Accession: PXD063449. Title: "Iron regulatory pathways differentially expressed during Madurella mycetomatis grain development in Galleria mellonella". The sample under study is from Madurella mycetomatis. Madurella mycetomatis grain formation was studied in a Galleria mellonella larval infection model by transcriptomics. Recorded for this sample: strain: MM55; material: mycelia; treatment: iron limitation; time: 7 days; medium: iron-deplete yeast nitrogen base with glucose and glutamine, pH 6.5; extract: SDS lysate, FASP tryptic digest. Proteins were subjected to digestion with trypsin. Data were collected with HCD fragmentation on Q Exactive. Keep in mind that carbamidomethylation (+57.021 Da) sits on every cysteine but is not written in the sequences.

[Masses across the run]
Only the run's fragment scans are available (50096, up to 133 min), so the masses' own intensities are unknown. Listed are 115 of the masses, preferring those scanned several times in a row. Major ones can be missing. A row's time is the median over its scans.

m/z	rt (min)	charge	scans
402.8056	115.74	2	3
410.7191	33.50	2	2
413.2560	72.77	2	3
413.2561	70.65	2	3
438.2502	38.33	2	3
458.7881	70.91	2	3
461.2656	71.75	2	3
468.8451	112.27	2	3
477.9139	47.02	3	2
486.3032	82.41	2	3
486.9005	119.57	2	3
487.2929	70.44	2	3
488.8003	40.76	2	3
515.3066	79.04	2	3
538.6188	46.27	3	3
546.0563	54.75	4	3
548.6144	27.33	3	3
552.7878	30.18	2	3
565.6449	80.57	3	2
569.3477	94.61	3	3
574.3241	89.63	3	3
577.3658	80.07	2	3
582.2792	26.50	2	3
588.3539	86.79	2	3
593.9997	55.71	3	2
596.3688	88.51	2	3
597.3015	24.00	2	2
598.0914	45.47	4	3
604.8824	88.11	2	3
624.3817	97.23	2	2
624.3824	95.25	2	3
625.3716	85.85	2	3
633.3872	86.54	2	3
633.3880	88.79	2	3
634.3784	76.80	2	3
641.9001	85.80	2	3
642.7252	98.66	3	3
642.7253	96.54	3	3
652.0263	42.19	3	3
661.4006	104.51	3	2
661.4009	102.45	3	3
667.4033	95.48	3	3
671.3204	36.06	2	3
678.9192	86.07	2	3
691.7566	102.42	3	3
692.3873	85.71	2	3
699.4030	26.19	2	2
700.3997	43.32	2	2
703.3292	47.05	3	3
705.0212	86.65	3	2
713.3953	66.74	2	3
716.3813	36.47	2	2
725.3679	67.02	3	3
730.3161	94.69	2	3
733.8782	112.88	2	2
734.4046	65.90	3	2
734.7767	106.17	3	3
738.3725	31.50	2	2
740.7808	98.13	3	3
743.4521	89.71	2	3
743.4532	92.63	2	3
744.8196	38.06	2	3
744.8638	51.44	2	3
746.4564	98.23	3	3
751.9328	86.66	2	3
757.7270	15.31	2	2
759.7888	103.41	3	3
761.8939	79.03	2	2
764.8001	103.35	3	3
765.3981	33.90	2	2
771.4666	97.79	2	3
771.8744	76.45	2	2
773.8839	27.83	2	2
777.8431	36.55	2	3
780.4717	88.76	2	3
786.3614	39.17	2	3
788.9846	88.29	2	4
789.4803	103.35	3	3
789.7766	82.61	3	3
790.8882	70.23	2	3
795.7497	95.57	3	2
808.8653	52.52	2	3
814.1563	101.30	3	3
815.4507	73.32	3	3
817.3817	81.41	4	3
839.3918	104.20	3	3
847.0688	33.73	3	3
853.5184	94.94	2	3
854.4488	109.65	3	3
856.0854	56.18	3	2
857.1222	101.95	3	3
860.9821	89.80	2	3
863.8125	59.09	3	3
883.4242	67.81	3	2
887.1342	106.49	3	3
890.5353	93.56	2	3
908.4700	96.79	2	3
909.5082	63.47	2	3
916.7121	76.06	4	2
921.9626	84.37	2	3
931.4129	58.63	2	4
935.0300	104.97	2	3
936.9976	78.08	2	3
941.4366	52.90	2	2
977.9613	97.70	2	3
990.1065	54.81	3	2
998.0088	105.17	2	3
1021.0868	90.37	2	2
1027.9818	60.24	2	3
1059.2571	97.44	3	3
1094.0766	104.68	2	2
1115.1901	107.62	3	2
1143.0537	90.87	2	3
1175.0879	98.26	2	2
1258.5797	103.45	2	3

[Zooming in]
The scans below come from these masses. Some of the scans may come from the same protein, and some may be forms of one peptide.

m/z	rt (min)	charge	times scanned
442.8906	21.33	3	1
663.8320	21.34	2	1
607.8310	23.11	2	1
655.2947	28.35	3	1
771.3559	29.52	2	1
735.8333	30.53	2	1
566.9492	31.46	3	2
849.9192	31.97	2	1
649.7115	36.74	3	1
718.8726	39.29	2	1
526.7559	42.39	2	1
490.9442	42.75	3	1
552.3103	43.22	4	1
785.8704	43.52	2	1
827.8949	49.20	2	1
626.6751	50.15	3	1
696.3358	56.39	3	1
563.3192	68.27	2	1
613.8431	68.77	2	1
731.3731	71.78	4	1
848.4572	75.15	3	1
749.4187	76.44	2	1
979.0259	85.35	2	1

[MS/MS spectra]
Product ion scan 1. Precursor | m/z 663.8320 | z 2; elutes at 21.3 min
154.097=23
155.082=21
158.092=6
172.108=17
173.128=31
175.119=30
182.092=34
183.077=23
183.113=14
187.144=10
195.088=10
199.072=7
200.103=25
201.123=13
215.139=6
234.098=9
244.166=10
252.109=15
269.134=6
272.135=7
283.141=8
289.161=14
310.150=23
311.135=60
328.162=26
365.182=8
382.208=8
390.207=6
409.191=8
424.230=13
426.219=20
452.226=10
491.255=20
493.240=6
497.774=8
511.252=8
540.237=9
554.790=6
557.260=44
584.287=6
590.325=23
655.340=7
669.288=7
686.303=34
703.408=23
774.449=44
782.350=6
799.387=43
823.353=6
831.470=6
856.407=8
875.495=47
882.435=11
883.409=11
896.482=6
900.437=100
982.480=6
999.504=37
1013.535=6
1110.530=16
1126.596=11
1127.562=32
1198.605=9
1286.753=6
Identified fragments: 175.12 [y1 +R], 289.16 [y2 +N], 426.22 [y3 +H], 557.26 [y4 +M], 686.30 [y5 +E], 799.39 [y6 +L], 900.44 [y7 +T], 999.50 [y8 +V], 1127.56 [y9 +Q], 1198.61 [y10 +A], 200.10 [b2 +QA], 328.16 [b3 +Q], 158.09 [y1-NH3], 272.14 [y2-NH3], 409.19 [y3-NH3], 540.24 [y4-NH3], 883.41 [y7-NH3], 982.48 [y8-NH3], 491.26 [y8-H2O++], 1110.53 [y9-NH3], 182.09 [b2-H2O], 183.08 [b2-NH3], 310.15 [b3-H2O], 311.14 [b3-NH3], 511.25 [b5-NH3], 172.11 [a2], 173.13 [int. VT-CO], 183.11 [int. VT-H2O], 187.14 [int. TL-CO], 201.12 [int. VT], 215.14 [int. TL], 252.11 [int. HN]
Peptide candidates:
#1 QAQVTLEMHNR - 99%
From: 5-methyltetrahydropteroyltriglutamate--homocysteine S-methyltransferase (MMYC01_210175, A0A175VRB1)

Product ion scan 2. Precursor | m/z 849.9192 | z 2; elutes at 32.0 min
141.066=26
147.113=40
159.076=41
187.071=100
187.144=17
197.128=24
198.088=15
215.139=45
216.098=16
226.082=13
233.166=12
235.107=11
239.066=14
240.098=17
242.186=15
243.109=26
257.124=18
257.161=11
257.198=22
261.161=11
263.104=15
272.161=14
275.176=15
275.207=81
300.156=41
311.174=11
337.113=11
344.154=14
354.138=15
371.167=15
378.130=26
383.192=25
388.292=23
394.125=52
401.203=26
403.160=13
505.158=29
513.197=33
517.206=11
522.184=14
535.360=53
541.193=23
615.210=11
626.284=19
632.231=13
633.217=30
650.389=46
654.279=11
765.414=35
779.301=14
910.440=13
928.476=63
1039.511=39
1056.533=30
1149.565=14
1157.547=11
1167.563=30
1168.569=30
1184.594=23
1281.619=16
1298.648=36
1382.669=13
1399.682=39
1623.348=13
Identified fragments: 147.11 [y1 +K], 275.21 [y2 +K], 388.29 [y3 +I], 535.36 [y4 +F], 650.39 [y5 +D], 765.41 [y6 +D], 928.48 [y7 +Y], 1056.53 [y8 +Q], 1184.59 [y9 +Q], 1298.65 [y10 +N], 1399.68 [y11 +T], 187.07 [b2 +GE], 300.16 [b3 +I], 401.20 [b4 +T], 257.20 [y2-H2O], 1039.51 [y8-NH3], 1167.56 [y9-NH3], 1281.62 [y10-NH3], 1382.67 [y11-NH3], 383.19 [b4-H2O], 626.28 [b6-NH3], 159.08 [a2], 272.16 [a3], 187.14 [int. IT-CO], 197.13 [int. IT-H2O], 198.09 [int. TN-H2O], 215.14 [int. IT], 216.10 [int. TN], 233.17 [int. FI-CO], 235.11 [int. DF-CO], 242.19 [int. IK], 243.11 [int. NQ], 257.12 [int. QQ], 261.16 [int. FI], 263.10 [int. DF], 344.15 [int. TNQ], 371.17 [int. NQQ], 378.13 [int. DDF], 394.13 [int. YDD], 522.18 [int. QYDD], 541.19 [int. YDDF], 1168.57 [y9-NH3 isotope]
Peptide candidates:
#1 GEITNQQYDDFIKK - 99%
From: 5-methyltetrahydropteroyltriglutamate--homocysteine S-methyltransferase (MMYC01_210175, A0A175VRB1)

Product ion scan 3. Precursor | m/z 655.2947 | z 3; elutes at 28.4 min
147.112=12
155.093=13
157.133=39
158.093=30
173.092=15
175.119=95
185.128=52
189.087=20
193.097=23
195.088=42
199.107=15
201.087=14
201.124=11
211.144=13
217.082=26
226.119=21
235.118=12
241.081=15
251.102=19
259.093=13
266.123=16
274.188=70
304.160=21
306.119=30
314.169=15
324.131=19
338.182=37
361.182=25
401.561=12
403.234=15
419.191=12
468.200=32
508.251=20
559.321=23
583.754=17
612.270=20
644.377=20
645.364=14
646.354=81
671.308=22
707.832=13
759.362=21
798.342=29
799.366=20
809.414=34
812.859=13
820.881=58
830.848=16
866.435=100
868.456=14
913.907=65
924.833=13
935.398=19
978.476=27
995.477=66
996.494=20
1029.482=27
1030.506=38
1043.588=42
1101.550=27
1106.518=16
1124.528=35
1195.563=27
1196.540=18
Identified fragments: 175.12 [y1 +R], 304.16 [y2 +E], 361.18 [y3 +G], 508.25 [y4 +F], 671.31 [y5 +Y], 799.37 [y6 +Q], 1029.48 [y8 +MV], 707.83 [y11++ +RND], 820.88 [y13++ +PE], 913.91 [y15++ +GE], 195.09 [b2 +HG], 324.13 [b3 +E], 935.40 [b8], 468.20 [b8++], 830.85 [b14++], 158.09 [y1-NH3], 306.12 [b3-H2O], 612.27 [int. PERND]
Peptide candidates:
#1 HGEPERNDMVQYFGER - 99%
From: 5-methyltetrahydropteroyltriglutamate--homocysteine S-methyltransferase (MMYC01_210175, A0A175VRB1)

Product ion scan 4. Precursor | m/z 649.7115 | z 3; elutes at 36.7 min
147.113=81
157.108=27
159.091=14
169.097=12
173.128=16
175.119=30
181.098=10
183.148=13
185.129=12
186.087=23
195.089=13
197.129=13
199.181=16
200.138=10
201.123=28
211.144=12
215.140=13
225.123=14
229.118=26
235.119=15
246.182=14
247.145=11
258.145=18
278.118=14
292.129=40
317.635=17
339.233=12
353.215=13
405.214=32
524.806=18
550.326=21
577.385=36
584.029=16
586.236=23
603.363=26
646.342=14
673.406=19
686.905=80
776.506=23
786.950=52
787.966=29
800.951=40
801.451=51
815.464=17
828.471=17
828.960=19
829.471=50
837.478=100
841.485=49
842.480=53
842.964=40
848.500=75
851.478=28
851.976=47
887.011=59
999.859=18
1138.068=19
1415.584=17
Identified fragments: 147.11 [y1 +K], 246.18 [y2 +V], 550.33 [y10++], 577.39 [b5], 848.50 [b8 +VGD], 524.81 [b10++ +IS], 686.91 [b13++ +RPA], 800.95 [b15++ +PM], 851.48 [b16++ +T], 887.01 [y17-H2O++], 842.48 [b16-H2O++], 842.96 [b16-NH3++], 801.45 [b15++ isotope], 851.98 [b16++ isotope]
Peptide candidates:
#1 RPPIIVGDISRPAPMTVK - 90%
From: 5-methyltetrahydropteroyltriglutamate--homocysteine S-methyltransferase (MMYC01_210175, A0A175VRB1)

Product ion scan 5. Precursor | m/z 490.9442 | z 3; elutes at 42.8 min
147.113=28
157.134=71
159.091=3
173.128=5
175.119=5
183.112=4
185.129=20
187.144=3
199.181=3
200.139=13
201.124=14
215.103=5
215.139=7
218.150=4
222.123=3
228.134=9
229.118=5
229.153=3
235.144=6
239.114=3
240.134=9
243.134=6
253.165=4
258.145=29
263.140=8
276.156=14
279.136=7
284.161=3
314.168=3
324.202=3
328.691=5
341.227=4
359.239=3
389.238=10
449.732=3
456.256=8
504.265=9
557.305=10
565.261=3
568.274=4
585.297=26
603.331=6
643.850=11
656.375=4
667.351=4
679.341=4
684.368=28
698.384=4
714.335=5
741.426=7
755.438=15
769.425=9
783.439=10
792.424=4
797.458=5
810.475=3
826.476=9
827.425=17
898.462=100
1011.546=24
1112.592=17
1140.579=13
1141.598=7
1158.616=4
Identified fragments: 147.11 [y1 +K], 276.16 [y2 +E], 389.24 [y3 +L], 504.27 [y4 +D], 603.33 [y5 +V], 643.85 [y11++], 185.13 [b2 +AL], 769.43 [b7], 258.15 [y2-H2O], 157.13 [a2], 741.43 [a7], 314.17 [int. VVD], 341.23 [int. ALR], 456.26 [int. ALRD]
Peptide candidates:
#1 ALALRDEVVDLEK - 99%
From: 5-methyltetrahydropteroyltriglutamate--homocysteine S-methyltransferase (MMYC01_210175, A0A175VRB1)

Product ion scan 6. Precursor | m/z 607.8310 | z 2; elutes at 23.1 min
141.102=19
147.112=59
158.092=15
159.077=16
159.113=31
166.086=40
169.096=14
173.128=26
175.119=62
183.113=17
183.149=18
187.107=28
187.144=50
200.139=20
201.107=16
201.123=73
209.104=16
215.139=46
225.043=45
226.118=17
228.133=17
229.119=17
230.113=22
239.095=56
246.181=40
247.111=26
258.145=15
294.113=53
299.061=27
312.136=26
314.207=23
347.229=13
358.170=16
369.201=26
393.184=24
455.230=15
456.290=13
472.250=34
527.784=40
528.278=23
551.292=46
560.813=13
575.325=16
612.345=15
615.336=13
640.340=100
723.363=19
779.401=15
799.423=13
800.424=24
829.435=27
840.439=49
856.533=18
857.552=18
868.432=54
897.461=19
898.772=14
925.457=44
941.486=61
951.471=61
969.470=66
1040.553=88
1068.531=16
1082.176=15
Identified fragments: 147.11 [y1 +K], 246.18 [y2 +V], 347.23 [y3 +T], 575.33 [y5 +PM], 229.12 [b2 +DI], 472.25 [b4 +SR], 640.34 [b6 +PA], 369.20 [b7++ +P], 868.43 [b8 +M], 969.47 [b9 +T], 455.23 [b4-NH3], 551.29 [b5-H2O], 951.47 [b9-H2O], 201.12 [a2], 612.35 [a6], 840.44 [a8], 941.49 [a9]
Peptide candidates:
#1 DISRPAPMTVK - 99%
From: 5-methyltetrahydropteroyltriglutamate--homocysteine S-methyltransferase (MMYC01_210175, A0A175VRB1)

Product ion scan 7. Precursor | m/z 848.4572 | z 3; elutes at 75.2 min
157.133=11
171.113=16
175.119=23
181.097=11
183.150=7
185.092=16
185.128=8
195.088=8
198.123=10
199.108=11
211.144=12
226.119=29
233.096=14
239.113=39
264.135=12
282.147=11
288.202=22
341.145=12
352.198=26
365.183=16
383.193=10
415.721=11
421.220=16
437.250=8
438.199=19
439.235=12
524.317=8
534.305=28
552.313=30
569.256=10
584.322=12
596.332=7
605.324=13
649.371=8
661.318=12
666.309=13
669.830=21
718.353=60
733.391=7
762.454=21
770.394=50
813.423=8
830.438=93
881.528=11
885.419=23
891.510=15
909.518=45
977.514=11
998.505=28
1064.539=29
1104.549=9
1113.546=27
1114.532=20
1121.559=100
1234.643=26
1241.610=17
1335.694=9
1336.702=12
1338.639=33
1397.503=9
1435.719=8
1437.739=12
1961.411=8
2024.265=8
Identified fragments: 175.12 [y1 +R], 288.20 [y2 +I], 605.32 [y5 +TSE], 733.39 [y6 +Q], 830.44 [y7 +P], 415.72 [y7++], 977.51 [y8 +F], 1064.54 [y9 +S], 1121.56 [y10 +G], 1234.64 [y11 +I], 1335.69 [y12 +T], 239.11 [b2 +TH], 352.20 [b3 +L], 439.24 [b4 +S], 552.31 [b5 +L], 649.37 [b6 +P], 762.45 [b7 +L], 909.52 [b8 +F], 813.42 [y7-NH3], 1104.55 [y10-NH3], 421.22 [b4-H2O], 534.31 [b5-H2O], 891.51 [b8-H2O], 524.32 [a5], 881.53 [a8], 171.11 [int. IG], 181.10 [int. PT-H2O], 183.15 [int. LP-CO], 198.12 [int. PQ-CO], 199.11 [int. PT], 211.14 [int. LP], 226.12 [int. PQ], 1336.70 [y12 isotope]
Peptide candidates:
#1 THLSLPLFPTTTIGSFPQTSEIR - 99%
From: 5-methyltetrahydropteroyltriglutamate--homocysteine S-methyltransferase (MMYC01_210175, A0A175VRB1)
Apparently also in the isolation window: EMPPQDIDWFYVR, 2+, precursor 848.40. Ions: 437.25 [y3], 584.32 [y4], 770.39 [y5], 998.51 [y7]

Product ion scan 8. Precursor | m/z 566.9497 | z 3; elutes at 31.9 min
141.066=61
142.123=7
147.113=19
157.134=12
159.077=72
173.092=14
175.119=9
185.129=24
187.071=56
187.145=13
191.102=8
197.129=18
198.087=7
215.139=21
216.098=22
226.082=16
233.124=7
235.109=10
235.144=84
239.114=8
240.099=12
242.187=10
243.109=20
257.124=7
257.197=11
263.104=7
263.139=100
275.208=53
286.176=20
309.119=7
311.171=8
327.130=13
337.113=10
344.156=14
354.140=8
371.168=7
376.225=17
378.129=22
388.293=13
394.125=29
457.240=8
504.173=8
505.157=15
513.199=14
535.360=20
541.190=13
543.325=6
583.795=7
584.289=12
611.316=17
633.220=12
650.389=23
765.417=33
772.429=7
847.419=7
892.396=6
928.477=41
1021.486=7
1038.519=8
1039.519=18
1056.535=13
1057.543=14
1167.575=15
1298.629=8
The same neutral mass as scan 2, at another charge and at about the same time. Recurring here: that scan's y2, y3, y4, y5, y6, y7, y8 and y10.
Identified fragments: 147.11 [y1 +K], 275.21 [y2 +K], 388.29 [y3 +I], 535.36 [y4 +F], 650.39 [y5 +D], 765.42 [y6 +D], 928.48 [y7 +Y], 1056.54 [y8 +Q], 1298.63 [y10 +NQ], 187.07 [b2 +GE], 257.20 [y2-H2O], 1038.52 [y8-H2O], 1039.52 [y8-NH3], 1167.58 [y9-NH3], 583.80 [y9-H2O++], 584.29 [y9-NH3++], 159.08 [a2], 344.16 [int. TNQ], 371.17 [int. NQQ], 378.13 [int. DDF], 394.13 [int. YDD], 457.24 [int. ITNQ], 541.19 [int. YDDF], 1057.54 [y8 isotope]
Peptide candidates:
#1 GEITNQQYDDFIKK - 99%
From: 5-methyltetrahydropteroyltriglutamate--homocysteine S-methyltransferase (MMYC01_210175, A0A175VRB1)

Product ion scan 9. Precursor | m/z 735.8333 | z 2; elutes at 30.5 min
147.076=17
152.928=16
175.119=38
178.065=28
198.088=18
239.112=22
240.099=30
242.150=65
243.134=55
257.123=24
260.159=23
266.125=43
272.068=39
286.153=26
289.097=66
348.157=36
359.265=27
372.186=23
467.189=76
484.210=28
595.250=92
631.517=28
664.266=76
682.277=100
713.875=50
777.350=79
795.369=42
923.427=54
Identified fragments: 260.16 [y2 +QL], 467.19 [b4], 595.25 [b5 +Q], 682.28 [b6 +S], 795.37 [b7 +I], 923.43 [b8 +Q], 242.15 [y2-H2O], 243.13 [y2-NH3], 664.27 [b6-H2O], 777.35 [b7-H2O], 257.12 [int. QQ], 266.13 [int. HQ], 289.10 [int. QC]
Peptide candidates:
#1 DDVHQSIQCQQL - 99%
From: 5-methyltetrahydropteroyltriglutamate--homocysteine S-methyltransferase (MMYC01_210175, A0A175VRB1)

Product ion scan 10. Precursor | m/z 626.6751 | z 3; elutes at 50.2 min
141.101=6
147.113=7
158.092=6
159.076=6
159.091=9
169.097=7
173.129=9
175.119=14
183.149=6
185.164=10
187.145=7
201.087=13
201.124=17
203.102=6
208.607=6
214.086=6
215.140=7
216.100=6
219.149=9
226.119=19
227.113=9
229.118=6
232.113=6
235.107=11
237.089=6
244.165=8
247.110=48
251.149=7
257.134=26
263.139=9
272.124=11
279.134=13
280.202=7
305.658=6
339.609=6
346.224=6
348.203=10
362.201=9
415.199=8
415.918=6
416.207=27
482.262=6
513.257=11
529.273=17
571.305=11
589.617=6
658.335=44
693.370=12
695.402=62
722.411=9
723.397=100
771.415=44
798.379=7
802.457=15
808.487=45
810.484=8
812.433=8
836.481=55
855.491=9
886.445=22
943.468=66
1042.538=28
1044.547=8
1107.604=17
Identified fragments: 247.11 [y2 +PM], 415.20 [y4 +PA], 571.31 [y5 +R], 658.34 [y6 +S], 771.42 [y7 +I], 886.45 [y8 +D], 943.47 [y9 +G], 1042.54 [y10 +V], 416.21 [b3 +CVR], 208.61 [b3++], 513.26 [b4 +P], 257.13 [b4++], 305.66 [b5++ +P], 723.40 [b6 +I], 362.20 [b6++], 836.48 [b7 +I], 1107.60 [b10 +VGD], 232.11 [a2], 695.40 [a6], 808.49 [a7], 141.10 [int. PA-CO], 169.10 [int. PA], 173.13 [int. IS-CO], 201.12 [int. IS], 229.12 [int. DI], 272.12 [int. VGD]
Peptide candidates:
#1 CVRPPIIVGDISRPAPM - 99%
From: 5-methyltetrahydropteroyltriglutamate--homocysteine S-methyltransferase (MMYC01_210175, A0A175VRB1)

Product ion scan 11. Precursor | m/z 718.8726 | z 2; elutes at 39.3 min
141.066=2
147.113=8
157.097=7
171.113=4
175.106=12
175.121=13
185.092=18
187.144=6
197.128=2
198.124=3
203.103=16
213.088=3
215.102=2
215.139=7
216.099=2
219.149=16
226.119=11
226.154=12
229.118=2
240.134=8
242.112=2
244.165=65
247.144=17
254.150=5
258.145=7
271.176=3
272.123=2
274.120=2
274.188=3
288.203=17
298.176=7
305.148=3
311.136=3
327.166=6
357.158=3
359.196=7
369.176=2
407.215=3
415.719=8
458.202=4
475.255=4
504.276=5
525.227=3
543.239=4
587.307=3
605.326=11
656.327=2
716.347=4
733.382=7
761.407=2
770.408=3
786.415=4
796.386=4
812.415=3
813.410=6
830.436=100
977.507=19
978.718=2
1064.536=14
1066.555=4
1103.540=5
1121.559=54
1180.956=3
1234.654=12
Relative to scan 7, this peptide measures about 1106.62 Da lighter. Shared peaks include scan 7's y5, y6, y7, y7++, y8, y9, y10 and y11.
Identified fragments: 175.12 [y1 +R], 288.20 [y2 +I], 504.28 [y4 +SE], 605.33 [y5 +T], 733.38 [y6 +Q], 830.44 [y7 +P], 415.72 [y7++], 977.51 [y8 +F], 1064.54 [y9 +S], 1121.56 [y10 +G], 1234.65 [y11 +I], 203.10 [b2 +TT], 271.18 [y2-NH3], 813.41 [y7-NH3], 1103.54 [y10-H2O], 185.09 [b2-H2O], 298.18 [b3-H2O], 175.11 [a2], 171.11 [int. IG], 187.14 [int. TI-CO], 197.13 [int. TI-H2O], 198.12 [int. PQ-CO], 215.14 [int. TI], 226.12 [int. PQ], 240.13 [int. IGS-H2O], 258.15 [int. IGS], 327.17 [int. PQT], 543.24 [int. PQTSE], 656.33 [int. PQTSEI]
Peptide candidates:
#1 TTIGSFPQTSEIR - 99%
From: 5-methyltetrahydropteroyltriglutamate--homocysteine S-methyltransferase (MMYC01_210175, A0A175VRB1)

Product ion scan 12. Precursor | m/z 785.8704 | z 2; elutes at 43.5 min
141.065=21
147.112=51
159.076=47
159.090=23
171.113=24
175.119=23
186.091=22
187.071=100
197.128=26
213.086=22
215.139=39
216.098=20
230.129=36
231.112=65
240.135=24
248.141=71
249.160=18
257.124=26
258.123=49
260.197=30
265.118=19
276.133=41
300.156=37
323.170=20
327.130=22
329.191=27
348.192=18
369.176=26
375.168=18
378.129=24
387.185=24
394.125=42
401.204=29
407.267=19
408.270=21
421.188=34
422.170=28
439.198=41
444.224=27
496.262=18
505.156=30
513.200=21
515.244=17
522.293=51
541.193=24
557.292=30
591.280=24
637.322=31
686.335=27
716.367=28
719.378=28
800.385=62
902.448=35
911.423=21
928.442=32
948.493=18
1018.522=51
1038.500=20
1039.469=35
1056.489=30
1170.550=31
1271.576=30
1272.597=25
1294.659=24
Compared with scan 2, this peptide measures about 128.10 Da lighter. Recurring here: that scan's b2, b3, b4 and y1. Shifted by that mass: scan 2's y3 to 260.20 (y2 here), y4 to 407.27 (y3 here), y5 to 522.29 (y4 here), y6 to 637.32 (y5 here), y7 to 800.39 (y6 here).
Identified fragments: 147.11 [y1 +K], 260.20 [y2 +I], 407.27 [y3 +F], 522.29 [y4 +D], 637.32 [y5 +D], 800.39 [y6 +Y], 928.44 [y7 +Q], 1056.49 [y8 +Q], 1170.55 [y9 +N], 1271.58 [y10 +T], 187.07 [b2 +GE], 300.16 [b3 +I], 401.20 [b4 +T], 515.24 [b5 +N], 911.42 [y7-NH3], 1038.50 [y8-H2O], 1039.47 [y8-NH3], 159.08 [a2], 378.13 [int. DDF], 394.13 [int. YDD], 541.19 [int. YDDF]
Peptide candidates:
#1 GEITNQQYDDFIK - 99%
From: 5-methyltetrahydropteroyltriglutamate--homocysteine S-methyltransferase (MMYC01_210175, A0A175VRB1)

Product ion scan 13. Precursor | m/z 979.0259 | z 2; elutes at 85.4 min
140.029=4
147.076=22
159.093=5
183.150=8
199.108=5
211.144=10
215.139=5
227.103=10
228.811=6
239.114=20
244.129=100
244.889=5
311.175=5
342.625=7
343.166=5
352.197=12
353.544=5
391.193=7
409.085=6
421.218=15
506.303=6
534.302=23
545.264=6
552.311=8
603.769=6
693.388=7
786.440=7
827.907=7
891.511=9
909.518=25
Relative to scan 7, the neutral mass is about 586.31 Da lighter. The peaks in common include that scan's b2, b3, b5 and b8. Moved by the same mass: scan 7's y6 to 147.08 (y1 here), y7 to 244.13 (y2 here), y8 to 391.19 (y3 here).
Identified fragments: 147.08 [y1 +Q], 244.13 [y2 +P], 391.19 [y3 +F], 239.11 [b2 +TH], 352.20 [b3 +L], 552.31 [b5 +SL], 909.52 [b8 +PLF], 227.10 [y2-NH3], 421.22 [b4-H2O], 534.30 [b5-H2O], 891.51 [b8-H2O], 183.15 [int. LP-CO], 199.11 [int. PT], 211.14 [int. LP], 215.14 [int. TI]
Peptide candidates:
#1 THLSLPLFPTTTIGSFPQ - 90%
From: 5-methyltetrahydropteroyltriglutamate--homocysteine S-methyltransferase (MMYC01_210175, A0A175VRB1)

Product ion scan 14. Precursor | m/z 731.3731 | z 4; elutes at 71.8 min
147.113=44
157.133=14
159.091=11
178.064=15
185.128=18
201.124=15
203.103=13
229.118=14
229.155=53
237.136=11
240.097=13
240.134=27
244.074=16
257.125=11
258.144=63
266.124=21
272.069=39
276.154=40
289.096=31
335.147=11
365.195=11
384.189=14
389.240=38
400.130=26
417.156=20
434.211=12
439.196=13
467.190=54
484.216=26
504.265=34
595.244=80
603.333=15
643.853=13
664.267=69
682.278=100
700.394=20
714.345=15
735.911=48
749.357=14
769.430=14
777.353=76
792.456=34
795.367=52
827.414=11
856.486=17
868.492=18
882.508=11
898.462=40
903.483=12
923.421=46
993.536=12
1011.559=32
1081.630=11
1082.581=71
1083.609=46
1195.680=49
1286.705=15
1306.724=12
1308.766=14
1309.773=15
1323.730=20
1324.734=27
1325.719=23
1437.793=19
Against scan 5, this peptide measures about 1451.65 Da heavier. Shared peaks include scan 5's y1, y2, y3, y4, y5 and y11++.
Identified fragments: 147.11 [y1 +K], 276.15 [y2 +E], 389.24 [y3 +L], 504.27 [y4 +D], 603.33 [y5 +V], 1286.71 [y11], 643.85 [y11++], 700.39 [y12++ +L], 735.91 [y13++ +A], 792.46 [y14++ +L], 856.49 [y15++ +Q], 467.19 [b4], 595.24 [b5 +Q], 682.28 [b6 +S], 795.37 [b7 +I], 923.42 [b8 +Q], 258.14 [y2-H2O], 664.27 [b6-H2O], 777.35 [b7-H2O], 439.20 [a4], 157.13 [int. LA-CO], 185.13 [int. LA], 201.12 [int. SI], 229.12 [int. EV], 237.14 [int. VH], 257.13 [int. QQ], 266.12 [int. HQ], 289.10 [int. QC], 365.20 [int. VHQ], 417.16 [int. QCQ]
Peptide candidates:
#1 DDVHQSIQCQQLALALRDEVVDLEK - 99%
From: 5-methyltetrahydropteroyltriglutamate--homocysteine S-methyltransferase (MMYC01_210175, A0A175VRB1)

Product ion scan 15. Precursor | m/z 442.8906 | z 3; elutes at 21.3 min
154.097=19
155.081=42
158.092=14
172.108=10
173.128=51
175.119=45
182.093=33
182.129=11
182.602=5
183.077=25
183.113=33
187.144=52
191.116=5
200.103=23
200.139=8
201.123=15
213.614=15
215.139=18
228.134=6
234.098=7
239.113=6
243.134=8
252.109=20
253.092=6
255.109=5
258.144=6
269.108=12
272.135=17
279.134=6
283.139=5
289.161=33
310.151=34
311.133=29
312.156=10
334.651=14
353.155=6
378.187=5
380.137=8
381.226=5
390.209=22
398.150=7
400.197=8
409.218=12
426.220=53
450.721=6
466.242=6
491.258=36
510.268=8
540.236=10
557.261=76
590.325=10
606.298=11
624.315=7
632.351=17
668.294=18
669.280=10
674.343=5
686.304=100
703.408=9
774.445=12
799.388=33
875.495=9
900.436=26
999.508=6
Same neutral mass as scan 1, in a different charge state and at about the same time. Recurring here: scan 1's y1, y2, y3, y4, y5, y6, y7 and y8.
Identified fragments: 175.12 [y1 +R], 289.16 [y2 +N], 426.22 [y3 +H], 213.61 [y3++], 557.26 [y4 +M], 279.13 [y4++], 686.30 [y5 +E], 799.39 [y6 +L], 400.20 [y6++], 900.44 [y7 +T], 450.72 [y7++], 999.51 [y8 +V], 200.10 [b2 +QA], 158.09 [y1-NH3], 272.14 [y2-NH3], 540.24 [y4-NH3], 668.29 [y5-H2O], 669.28 [y5-NH3], 334.65 [y5-H2O++], 182.09 [b2-H2O], 183.08 [b2-NH3], 310.15 [b3-H2O], 311.13 [b3-NH3], 409.22 [b4-H2O], 510.27 [b5-H2O], 172.11 [a2], 173.13 [int. VT-CO], 183.11 [int. VT-H2O], 187.14 [int. TL-CO], 200.14 [int. QV-CO], 201.12 [int. VT], 215.14 [int. TL], 228.13 [int. QV], 243.13 [int. LE], 252.11 [int. HN], 269.11 [int. MH], 380.14 [int. EMH-H2O], 398.15 [int. EMH]
Peptide candidates:
#1 QAQVTLEMHNR - 99%
From: 5-methyltetrahydropteroyltriglutamate--homocysteine S-methyltransferase (MMYC01_210175, A0A175VRB1)

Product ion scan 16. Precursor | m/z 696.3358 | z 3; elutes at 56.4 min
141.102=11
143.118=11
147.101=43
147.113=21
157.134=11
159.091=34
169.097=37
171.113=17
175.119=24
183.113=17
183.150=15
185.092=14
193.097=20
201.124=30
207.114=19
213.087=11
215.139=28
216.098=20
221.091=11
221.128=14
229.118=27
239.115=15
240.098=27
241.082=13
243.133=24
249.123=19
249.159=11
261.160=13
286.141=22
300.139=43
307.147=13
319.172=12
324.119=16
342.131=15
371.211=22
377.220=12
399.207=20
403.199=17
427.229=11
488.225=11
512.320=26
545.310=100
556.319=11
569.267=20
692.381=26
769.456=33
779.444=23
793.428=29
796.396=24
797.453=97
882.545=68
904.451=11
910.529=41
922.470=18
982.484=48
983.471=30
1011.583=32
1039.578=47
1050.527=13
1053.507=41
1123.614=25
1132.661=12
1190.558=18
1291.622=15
Identified fragments: 175.12 [y1 +R], 319.17 [y3 +GS], 569.27 [y5 +SY], 982.48 [y8 +WVQ], 1053.51 [y9 +A], 1190.56 [y10 +H], 229.12 [b2 +LD], 286.14 [b3 +G], 796.40 [b7], 1291.62 [b11], 201.12 [a2], 159.09 [immonium W]
Peptide candidates:
#1 LDGYVFTTHAWVQSYGSR - 99%
From: 5-methyltetrahydropteroyltriglutamate--homocysteine S-methyltransferase (MMYC01_210175, A0A175VRB1)
Apparently also in the isolation window: IELRPTSIEQETFPAMVK, 3+, precursor 697.04. Ions: 147.11 [y1], 243.13 [b2], 377.22 [y3], 512.32 [b4], 545.31 [y5], 692.38 [y6], 793.43 [y7], 797.45 [b7], 922.47 [y8], 1039.58 [b9], 1050.53 [y9]

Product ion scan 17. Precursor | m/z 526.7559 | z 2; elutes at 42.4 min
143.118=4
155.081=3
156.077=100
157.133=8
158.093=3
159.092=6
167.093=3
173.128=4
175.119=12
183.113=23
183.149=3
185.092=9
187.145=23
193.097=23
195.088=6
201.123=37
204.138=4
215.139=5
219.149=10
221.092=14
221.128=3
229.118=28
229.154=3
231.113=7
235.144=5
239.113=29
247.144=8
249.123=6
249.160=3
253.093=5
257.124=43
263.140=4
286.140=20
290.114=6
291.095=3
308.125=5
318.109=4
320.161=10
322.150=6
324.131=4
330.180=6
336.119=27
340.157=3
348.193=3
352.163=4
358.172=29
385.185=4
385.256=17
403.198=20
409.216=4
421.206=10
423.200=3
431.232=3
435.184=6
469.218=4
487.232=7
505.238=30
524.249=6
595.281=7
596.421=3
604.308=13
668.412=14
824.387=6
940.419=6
Identified fragments: 156.08 [y1 +H], 257.12 [y2 +T], 358.17 [y3 +T], 505.24 [y4 +F], 604.31 [y5 +V], 824.39 [y7 +GY], 229.12 [b2 +LD], 286.14 [b3 +G], 239.11 [y2-H2O], 340.16 [y3-H2O], 487.23 [y4-H2O], 201.12 [a2], 193.10 [int. GY-CO], 219.15 [int. VF-CO], 221.09 [int. GY], 221.13 [int. FT-CO], 231.11 [int. FT-H2O], 235.14 [int. YV-CO], 247.14 [int. VF], 249.12 [int. FT], 263.14 [int. YV], 320.16 [int. GYV], 330.18 [int. VFT-H2O], 336.12 [int. DGY], 348.19 [int. VFT], 435.18 [int. DGYV]
Peptide candidates:
#1 LDGYVFTTH - 99%
From: 5-methyltetrahydropteroyltriglutamate--homocysteine S-methyltransferase (MMYC01_210175, A0A175VRB1)

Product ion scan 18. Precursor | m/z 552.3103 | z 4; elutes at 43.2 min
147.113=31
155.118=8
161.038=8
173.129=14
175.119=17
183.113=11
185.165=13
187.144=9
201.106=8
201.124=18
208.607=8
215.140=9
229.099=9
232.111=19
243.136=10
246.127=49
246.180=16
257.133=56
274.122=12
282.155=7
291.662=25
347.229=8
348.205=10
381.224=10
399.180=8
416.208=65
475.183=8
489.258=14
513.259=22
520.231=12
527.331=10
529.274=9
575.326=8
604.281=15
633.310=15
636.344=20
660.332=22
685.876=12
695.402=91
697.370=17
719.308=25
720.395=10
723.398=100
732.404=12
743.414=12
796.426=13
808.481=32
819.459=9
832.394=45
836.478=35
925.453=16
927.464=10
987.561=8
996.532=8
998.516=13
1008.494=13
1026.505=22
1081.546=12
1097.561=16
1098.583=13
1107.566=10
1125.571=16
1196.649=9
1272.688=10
Compared with scan 4, the neutral mass is about 259.10 Da heavier. The peaks in common include scan 4's y1 and y2. Shifted by that mass: scan 4's b5 to 836.48 (b7 here).
Identified fragments: 147.11 [y1 +K], 246.18 [y2 +V], 347.23 [y3 +T], 575.33 [y5 +PM], 743.41 [y7 +PA], 636.34 [y12++], 685.88 [y13++ +V], 416.21 [b3 +CVR], 208.61 [b3++], 513.26 [b4 +P], 257.13 [b4++], 723.40 [b6 +PI], 836.48 [b7 +I], 732.40 [b13++], 1196.65 [y11-H2O], 399.18 [b3-NH3], 819.46 [b7-NH3], 232.11 [a2], 695.40 [a6], 808.48 [a7]
Peptide candidates:
#1 CVRPPIIVGDISRPAPMTVK - 99%
From: 5-methyltetrahydropteroyltriglutamate--homocysteine S-methyltransferase (MMYC01_210175, A0A175VRB1)

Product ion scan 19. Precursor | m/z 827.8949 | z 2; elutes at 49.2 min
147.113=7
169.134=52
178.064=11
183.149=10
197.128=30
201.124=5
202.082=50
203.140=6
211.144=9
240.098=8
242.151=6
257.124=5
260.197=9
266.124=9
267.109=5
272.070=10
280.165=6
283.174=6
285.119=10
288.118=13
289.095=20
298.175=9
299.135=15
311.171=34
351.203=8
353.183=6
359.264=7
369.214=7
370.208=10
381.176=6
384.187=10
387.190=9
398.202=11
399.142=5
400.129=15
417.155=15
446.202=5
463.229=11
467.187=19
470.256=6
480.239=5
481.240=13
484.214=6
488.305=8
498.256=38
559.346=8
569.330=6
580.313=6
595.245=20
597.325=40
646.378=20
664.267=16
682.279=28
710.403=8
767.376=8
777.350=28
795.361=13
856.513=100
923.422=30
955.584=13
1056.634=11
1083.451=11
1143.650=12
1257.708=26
Relative to scan 9, the neutral mass is about 184.12 Da heavier. Shared peaks include scan 9's b4, b5, b6, b7 and b8.
Identified fragments: 203.14 [y2 +AL], 467.19 [b4], 595.25 [b5 +Q], 682.28 [b6 +S], 795.36 [b7 +I], 923.42 [b8 +Q], 1083.45 [b9 +C], 664.27 [b6-H2O], 777.35 [b7-H2O]
Peptide candidates:
#1 DDVHQSIQCQQLAL - 99%
From: 5-methyltetrahydropteroyltriglutamate--homocysteine S-methyltransferase (MMYC01_210175, A0A175VRB1)

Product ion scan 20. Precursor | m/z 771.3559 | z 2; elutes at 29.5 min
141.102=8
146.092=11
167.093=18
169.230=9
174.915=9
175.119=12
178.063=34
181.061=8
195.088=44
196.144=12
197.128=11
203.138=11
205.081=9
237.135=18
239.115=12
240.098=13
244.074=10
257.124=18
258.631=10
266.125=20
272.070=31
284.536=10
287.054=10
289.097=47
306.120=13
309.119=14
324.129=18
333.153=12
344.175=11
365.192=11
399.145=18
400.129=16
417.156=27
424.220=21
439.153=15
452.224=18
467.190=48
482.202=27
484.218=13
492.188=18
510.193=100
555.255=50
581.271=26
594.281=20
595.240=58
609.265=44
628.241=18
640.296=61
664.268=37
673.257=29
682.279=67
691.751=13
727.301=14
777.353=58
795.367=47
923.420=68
Relative to scan 9, the neutral mass is about 71.05 Da heavier. Recurring here: that scan's b4, b5, b6, b7 and b8.
Identified fragments: 203.14 [y2 +LA], 467.19 [b4], 595.24 [b5 +Q], 682.28 [b6 +S], 795.37 [b7 +I], 923.42 [b8 +Q], 664.27 [b6-H2O], 777.35 [b7-H2O], 365.19 [int. VHQ], 417.16 [int. QCQ], 452.22 [int. VHQS]
Peptide candidates:
#1 DDVHQSIQCQQLA - 99%
From: 5-methyltetrahydropteroyltriglutamate--homocysteine S-methyltransferase (MMYC01_210175, A0A175VRB1)

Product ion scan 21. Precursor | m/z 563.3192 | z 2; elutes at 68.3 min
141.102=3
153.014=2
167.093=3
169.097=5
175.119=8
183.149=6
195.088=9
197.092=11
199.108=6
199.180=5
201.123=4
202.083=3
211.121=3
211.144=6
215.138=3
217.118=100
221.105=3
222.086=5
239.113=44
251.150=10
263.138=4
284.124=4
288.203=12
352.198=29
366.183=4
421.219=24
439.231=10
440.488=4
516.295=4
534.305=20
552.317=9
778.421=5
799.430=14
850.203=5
Relative to scan 13, this peptide measures about 831.41 Da lighter. Shared peaks include that scan's b2, b3 and b5.
Identified fragments: 217.12 [y2 +PT], 239.11 [b2 +TH], 352.20 [b3 +L], 439.23 [b4 +S], 552.32 [b5 +L], 199.11 [y2-H2O], 221.11 [b2-H2O], 421.22 [b4-H2O], 534.31 [b5-H2O], 211.12 [a2], 183.15 [int. LP-CO], 201.12 [int. LS], 211.14 [int. LP], 251.15 [int. HL]
Peptide candidates:
#1 THLSLPLFPT - 99%
From: 5-methyltetrahydropteroyltriglutamate--homocysteine S-methyltransferase (MMYC01_210175, A0A175VRB1)

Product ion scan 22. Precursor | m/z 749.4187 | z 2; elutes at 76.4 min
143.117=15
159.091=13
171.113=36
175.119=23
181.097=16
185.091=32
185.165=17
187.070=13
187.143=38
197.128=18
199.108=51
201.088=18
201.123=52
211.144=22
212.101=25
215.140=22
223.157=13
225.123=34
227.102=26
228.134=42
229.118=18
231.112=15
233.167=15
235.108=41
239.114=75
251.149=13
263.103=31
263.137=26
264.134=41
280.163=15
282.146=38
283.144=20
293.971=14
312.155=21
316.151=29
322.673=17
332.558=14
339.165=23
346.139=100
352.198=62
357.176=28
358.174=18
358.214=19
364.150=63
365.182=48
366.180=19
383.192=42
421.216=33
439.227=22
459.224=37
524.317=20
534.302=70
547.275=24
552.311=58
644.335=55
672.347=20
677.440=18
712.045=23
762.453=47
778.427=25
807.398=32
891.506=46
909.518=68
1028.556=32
Relative to scan 21, this peptide measures about 372.20 Da heavier. The peaks in common include that scan's b2, b3, b4 and b5.
Identified fragments: 239.11 [b2 +TH], 352.20 [b3 +L], 439.23 [b4 +S], 552.31 [b5 +L], 762.45 [b7 +PL], 909.52 [b8 +F], 171.11 [y2-H2O], 421.22 [b4-H2O], 534.30 [b5-H2O], 891.51 [b8-H2O], 524.32 [a5], 358.21 [int. PLF]
Peptide candidates:
#1 THLSLPLFPTTTIG - 85%
#2 anything else - 15%
From: 5-methyltetrahydropteroyltriglutamate--homocysteine S-methyltransferase (MMYC01_210175, A0A175VRB1)

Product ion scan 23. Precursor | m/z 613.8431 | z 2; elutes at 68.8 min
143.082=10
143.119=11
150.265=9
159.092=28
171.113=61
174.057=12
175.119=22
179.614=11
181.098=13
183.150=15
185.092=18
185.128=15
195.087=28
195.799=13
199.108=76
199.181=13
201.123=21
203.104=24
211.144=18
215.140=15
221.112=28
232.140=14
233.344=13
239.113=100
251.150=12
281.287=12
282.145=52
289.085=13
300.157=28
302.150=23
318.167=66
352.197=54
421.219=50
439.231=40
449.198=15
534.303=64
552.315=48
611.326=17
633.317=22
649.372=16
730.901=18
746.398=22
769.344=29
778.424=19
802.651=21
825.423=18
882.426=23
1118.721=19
Compared with scan 21, the neutral mass is about 101.05 Da heavier. Recurring here: scan 21's b2, b3, b4 and b5. Shifted by that mass: scan 21's y2 to 318.17 (y3 here).
Identified fragments: 221.11 [y2 +TT], 318.17 [y3 +P], 239.11 [b2 +TH], 352.20 [b3 +L], 439.23 [b4 +S], 552.32 [b5 +L], 649.37 [b6 +P], 203.10 [y2-H2O], 300.16 [y3-H2O], 421.22 [b4-H2O], 534.30 [b5-H2O], 171.11 [int. PT-CO], 181.10 [int. PT-H2O], 183.15 [int. LP-CO], 199.11 [int. PT], 201.12 [int. LS], 211.14 [int. LP], 251.15 [int. HL]
Peptide candidates:
#1 THLSLPLFPTT - 99%
From: 5-methyltetrahydropteroyltriglutamate--homocysteine S-methyltransferase (MMYC01_210175, A0A175VRB1)

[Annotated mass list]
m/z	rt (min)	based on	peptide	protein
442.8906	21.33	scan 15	QAQVTLEMHNR	5-methyltetrahydropteroyltriglutamate--homocysteine S-methyltransferase (A0A175VRB1)
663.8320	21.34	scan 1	QAQVTLEMHNR	5-methyltetrahydropteroyltriglutamate--homocysteine S-methyltransferase (A0A175VRB1)
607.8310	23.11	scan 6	DISRPAPMTVK	5-methyltetrahydropteroyltriglutamate--homocysteine S-methyltransferase (A0A175VRB1)
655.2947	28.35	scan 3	HGEPERNDMVQYFGER	5-methyltetrahydropteroyltriglutamate--homocysteine S-methyltransferase (A0A175VRB1)
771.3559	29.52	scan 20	DDVHQSIQCQQLA	5-methyltetrahydropteroyltriglutamate--homocysteine S-methyltransferase (A0A175VRB1)
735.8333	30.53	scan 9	DDVHQSIQCQQL	5-methyltetrahydropteroyltriglutamate--homocysteine S-methyltransferase (A0A175VRB1)
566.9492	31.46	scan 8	GEITNQQYDDFIKK	5-methyltetrahydropteroyltriglutamate--homocysteine S-methyltransferase (A0A175VRB1)
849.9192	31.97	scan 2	GEITNQQYDDFIKK	5-methyltetrahydropteroyltriglutamate--homocysteine S-methyltransferase (A0A175VRB1)
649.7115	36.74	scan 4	RPPIIVGDISRPAPMTVK	5-methyltetrahydropteroyltriglutamate--homocysteine S-methyltransferase (A0A175VRB1)
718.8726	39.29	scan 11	TTIGSFPQTSEIR	5-methyltetrahydropteroyltriglutamate--homocysteine S-methyltransferase (A0A175VRB1)
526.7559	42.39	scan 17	LDGYVFTTH	5-methyltetrahydropteroyltriglutamate--homocysteine S-methyltransferase (A0A175VRB1)
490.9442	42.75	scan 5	ALALRDEVVDLEK	5-methyltetrahydropteroyltriglutamate--homocysteine S-methyltransferase (A0A175VRB1)
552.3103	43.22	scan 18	CVRPPIIVGDISRPAPMTVK	5-methyltetrahydropteroyltriglutamate--homocysteine S-methyltransferase (A0A175VRB1)
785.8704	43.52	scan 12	GEITNQQYDDFIK	5-methyltetrahydropteroyltriglutamate--homocysteine S-methyltransferase (A0A175VRB1)
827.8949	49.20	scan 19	DDVHQSIQCQQLAL	5-methyltetrahydropteroyltriglutamate--homocysteine S-methyltransferase (A0A175VRB1)
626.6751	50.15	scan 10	CVRPPIIVGDISRPAPM	5-methyltetrahydropteroyltriglutamate--homocysteine S-methyltransferase (A0A175VRB1)
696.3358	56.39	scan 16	LDGYVFTTHAWVQSYGSR	5-methyltetrahydropteroyltriglutamate--homocysteine S-methyltransferase (A0A175VRB1)
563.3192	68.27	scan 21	THLSLPLFPT	5-methyltetrahydropteroyltriglutamate--homocysteine S-methyltransferase (A0A175VRB1)
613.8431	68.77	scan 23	THLSLPLFPTT	5-methyltetrahydropteroyltriglutamate--homocysteine S-methyltransferase (A0A175VRB1)
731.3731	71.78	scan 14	DDVHQSIQCQQLALALRDEVVDLEK	5-methyltetrahydropteroyltriglutamate--homocysteine S-methyltransferase (A0A175VRB1)
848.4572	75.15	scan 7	THLSLPLFPTTTIGSFPQTSEIR	5-methyltetrahydropteroyltriglutamate--homocysteine S-methyltransferase (A0A175VRB1)
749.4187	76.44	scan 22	THLSLPLFPTTTIG	5-methyltetrahydropteroyltriglutamate--homocysteine S-methyltransferase (A0A175VRB1)
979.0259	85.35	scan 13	THLSLPLFPTTTIGSFPQ	5-methyltetrahydropteroyltriglutamate--homocysteine S-methyltransferase (A0A175VRB1)

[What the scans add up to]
- Scans 1, 2, 3, 4, 5, 6, 7, 8, 9, 10, 11, 12, 13, 14, 15, 16, 17, 18, 19, 20, 21, 22 and 23: 21 peptides of 5-methyltetrahydropteroyltriglutamate--homocysteine S-methyltransferase (MMYC01_210175, A0A175VRB1). These scans cover residues 406-416, 429-451, 460-473, 492-545 and 576-600 of its 768 residues.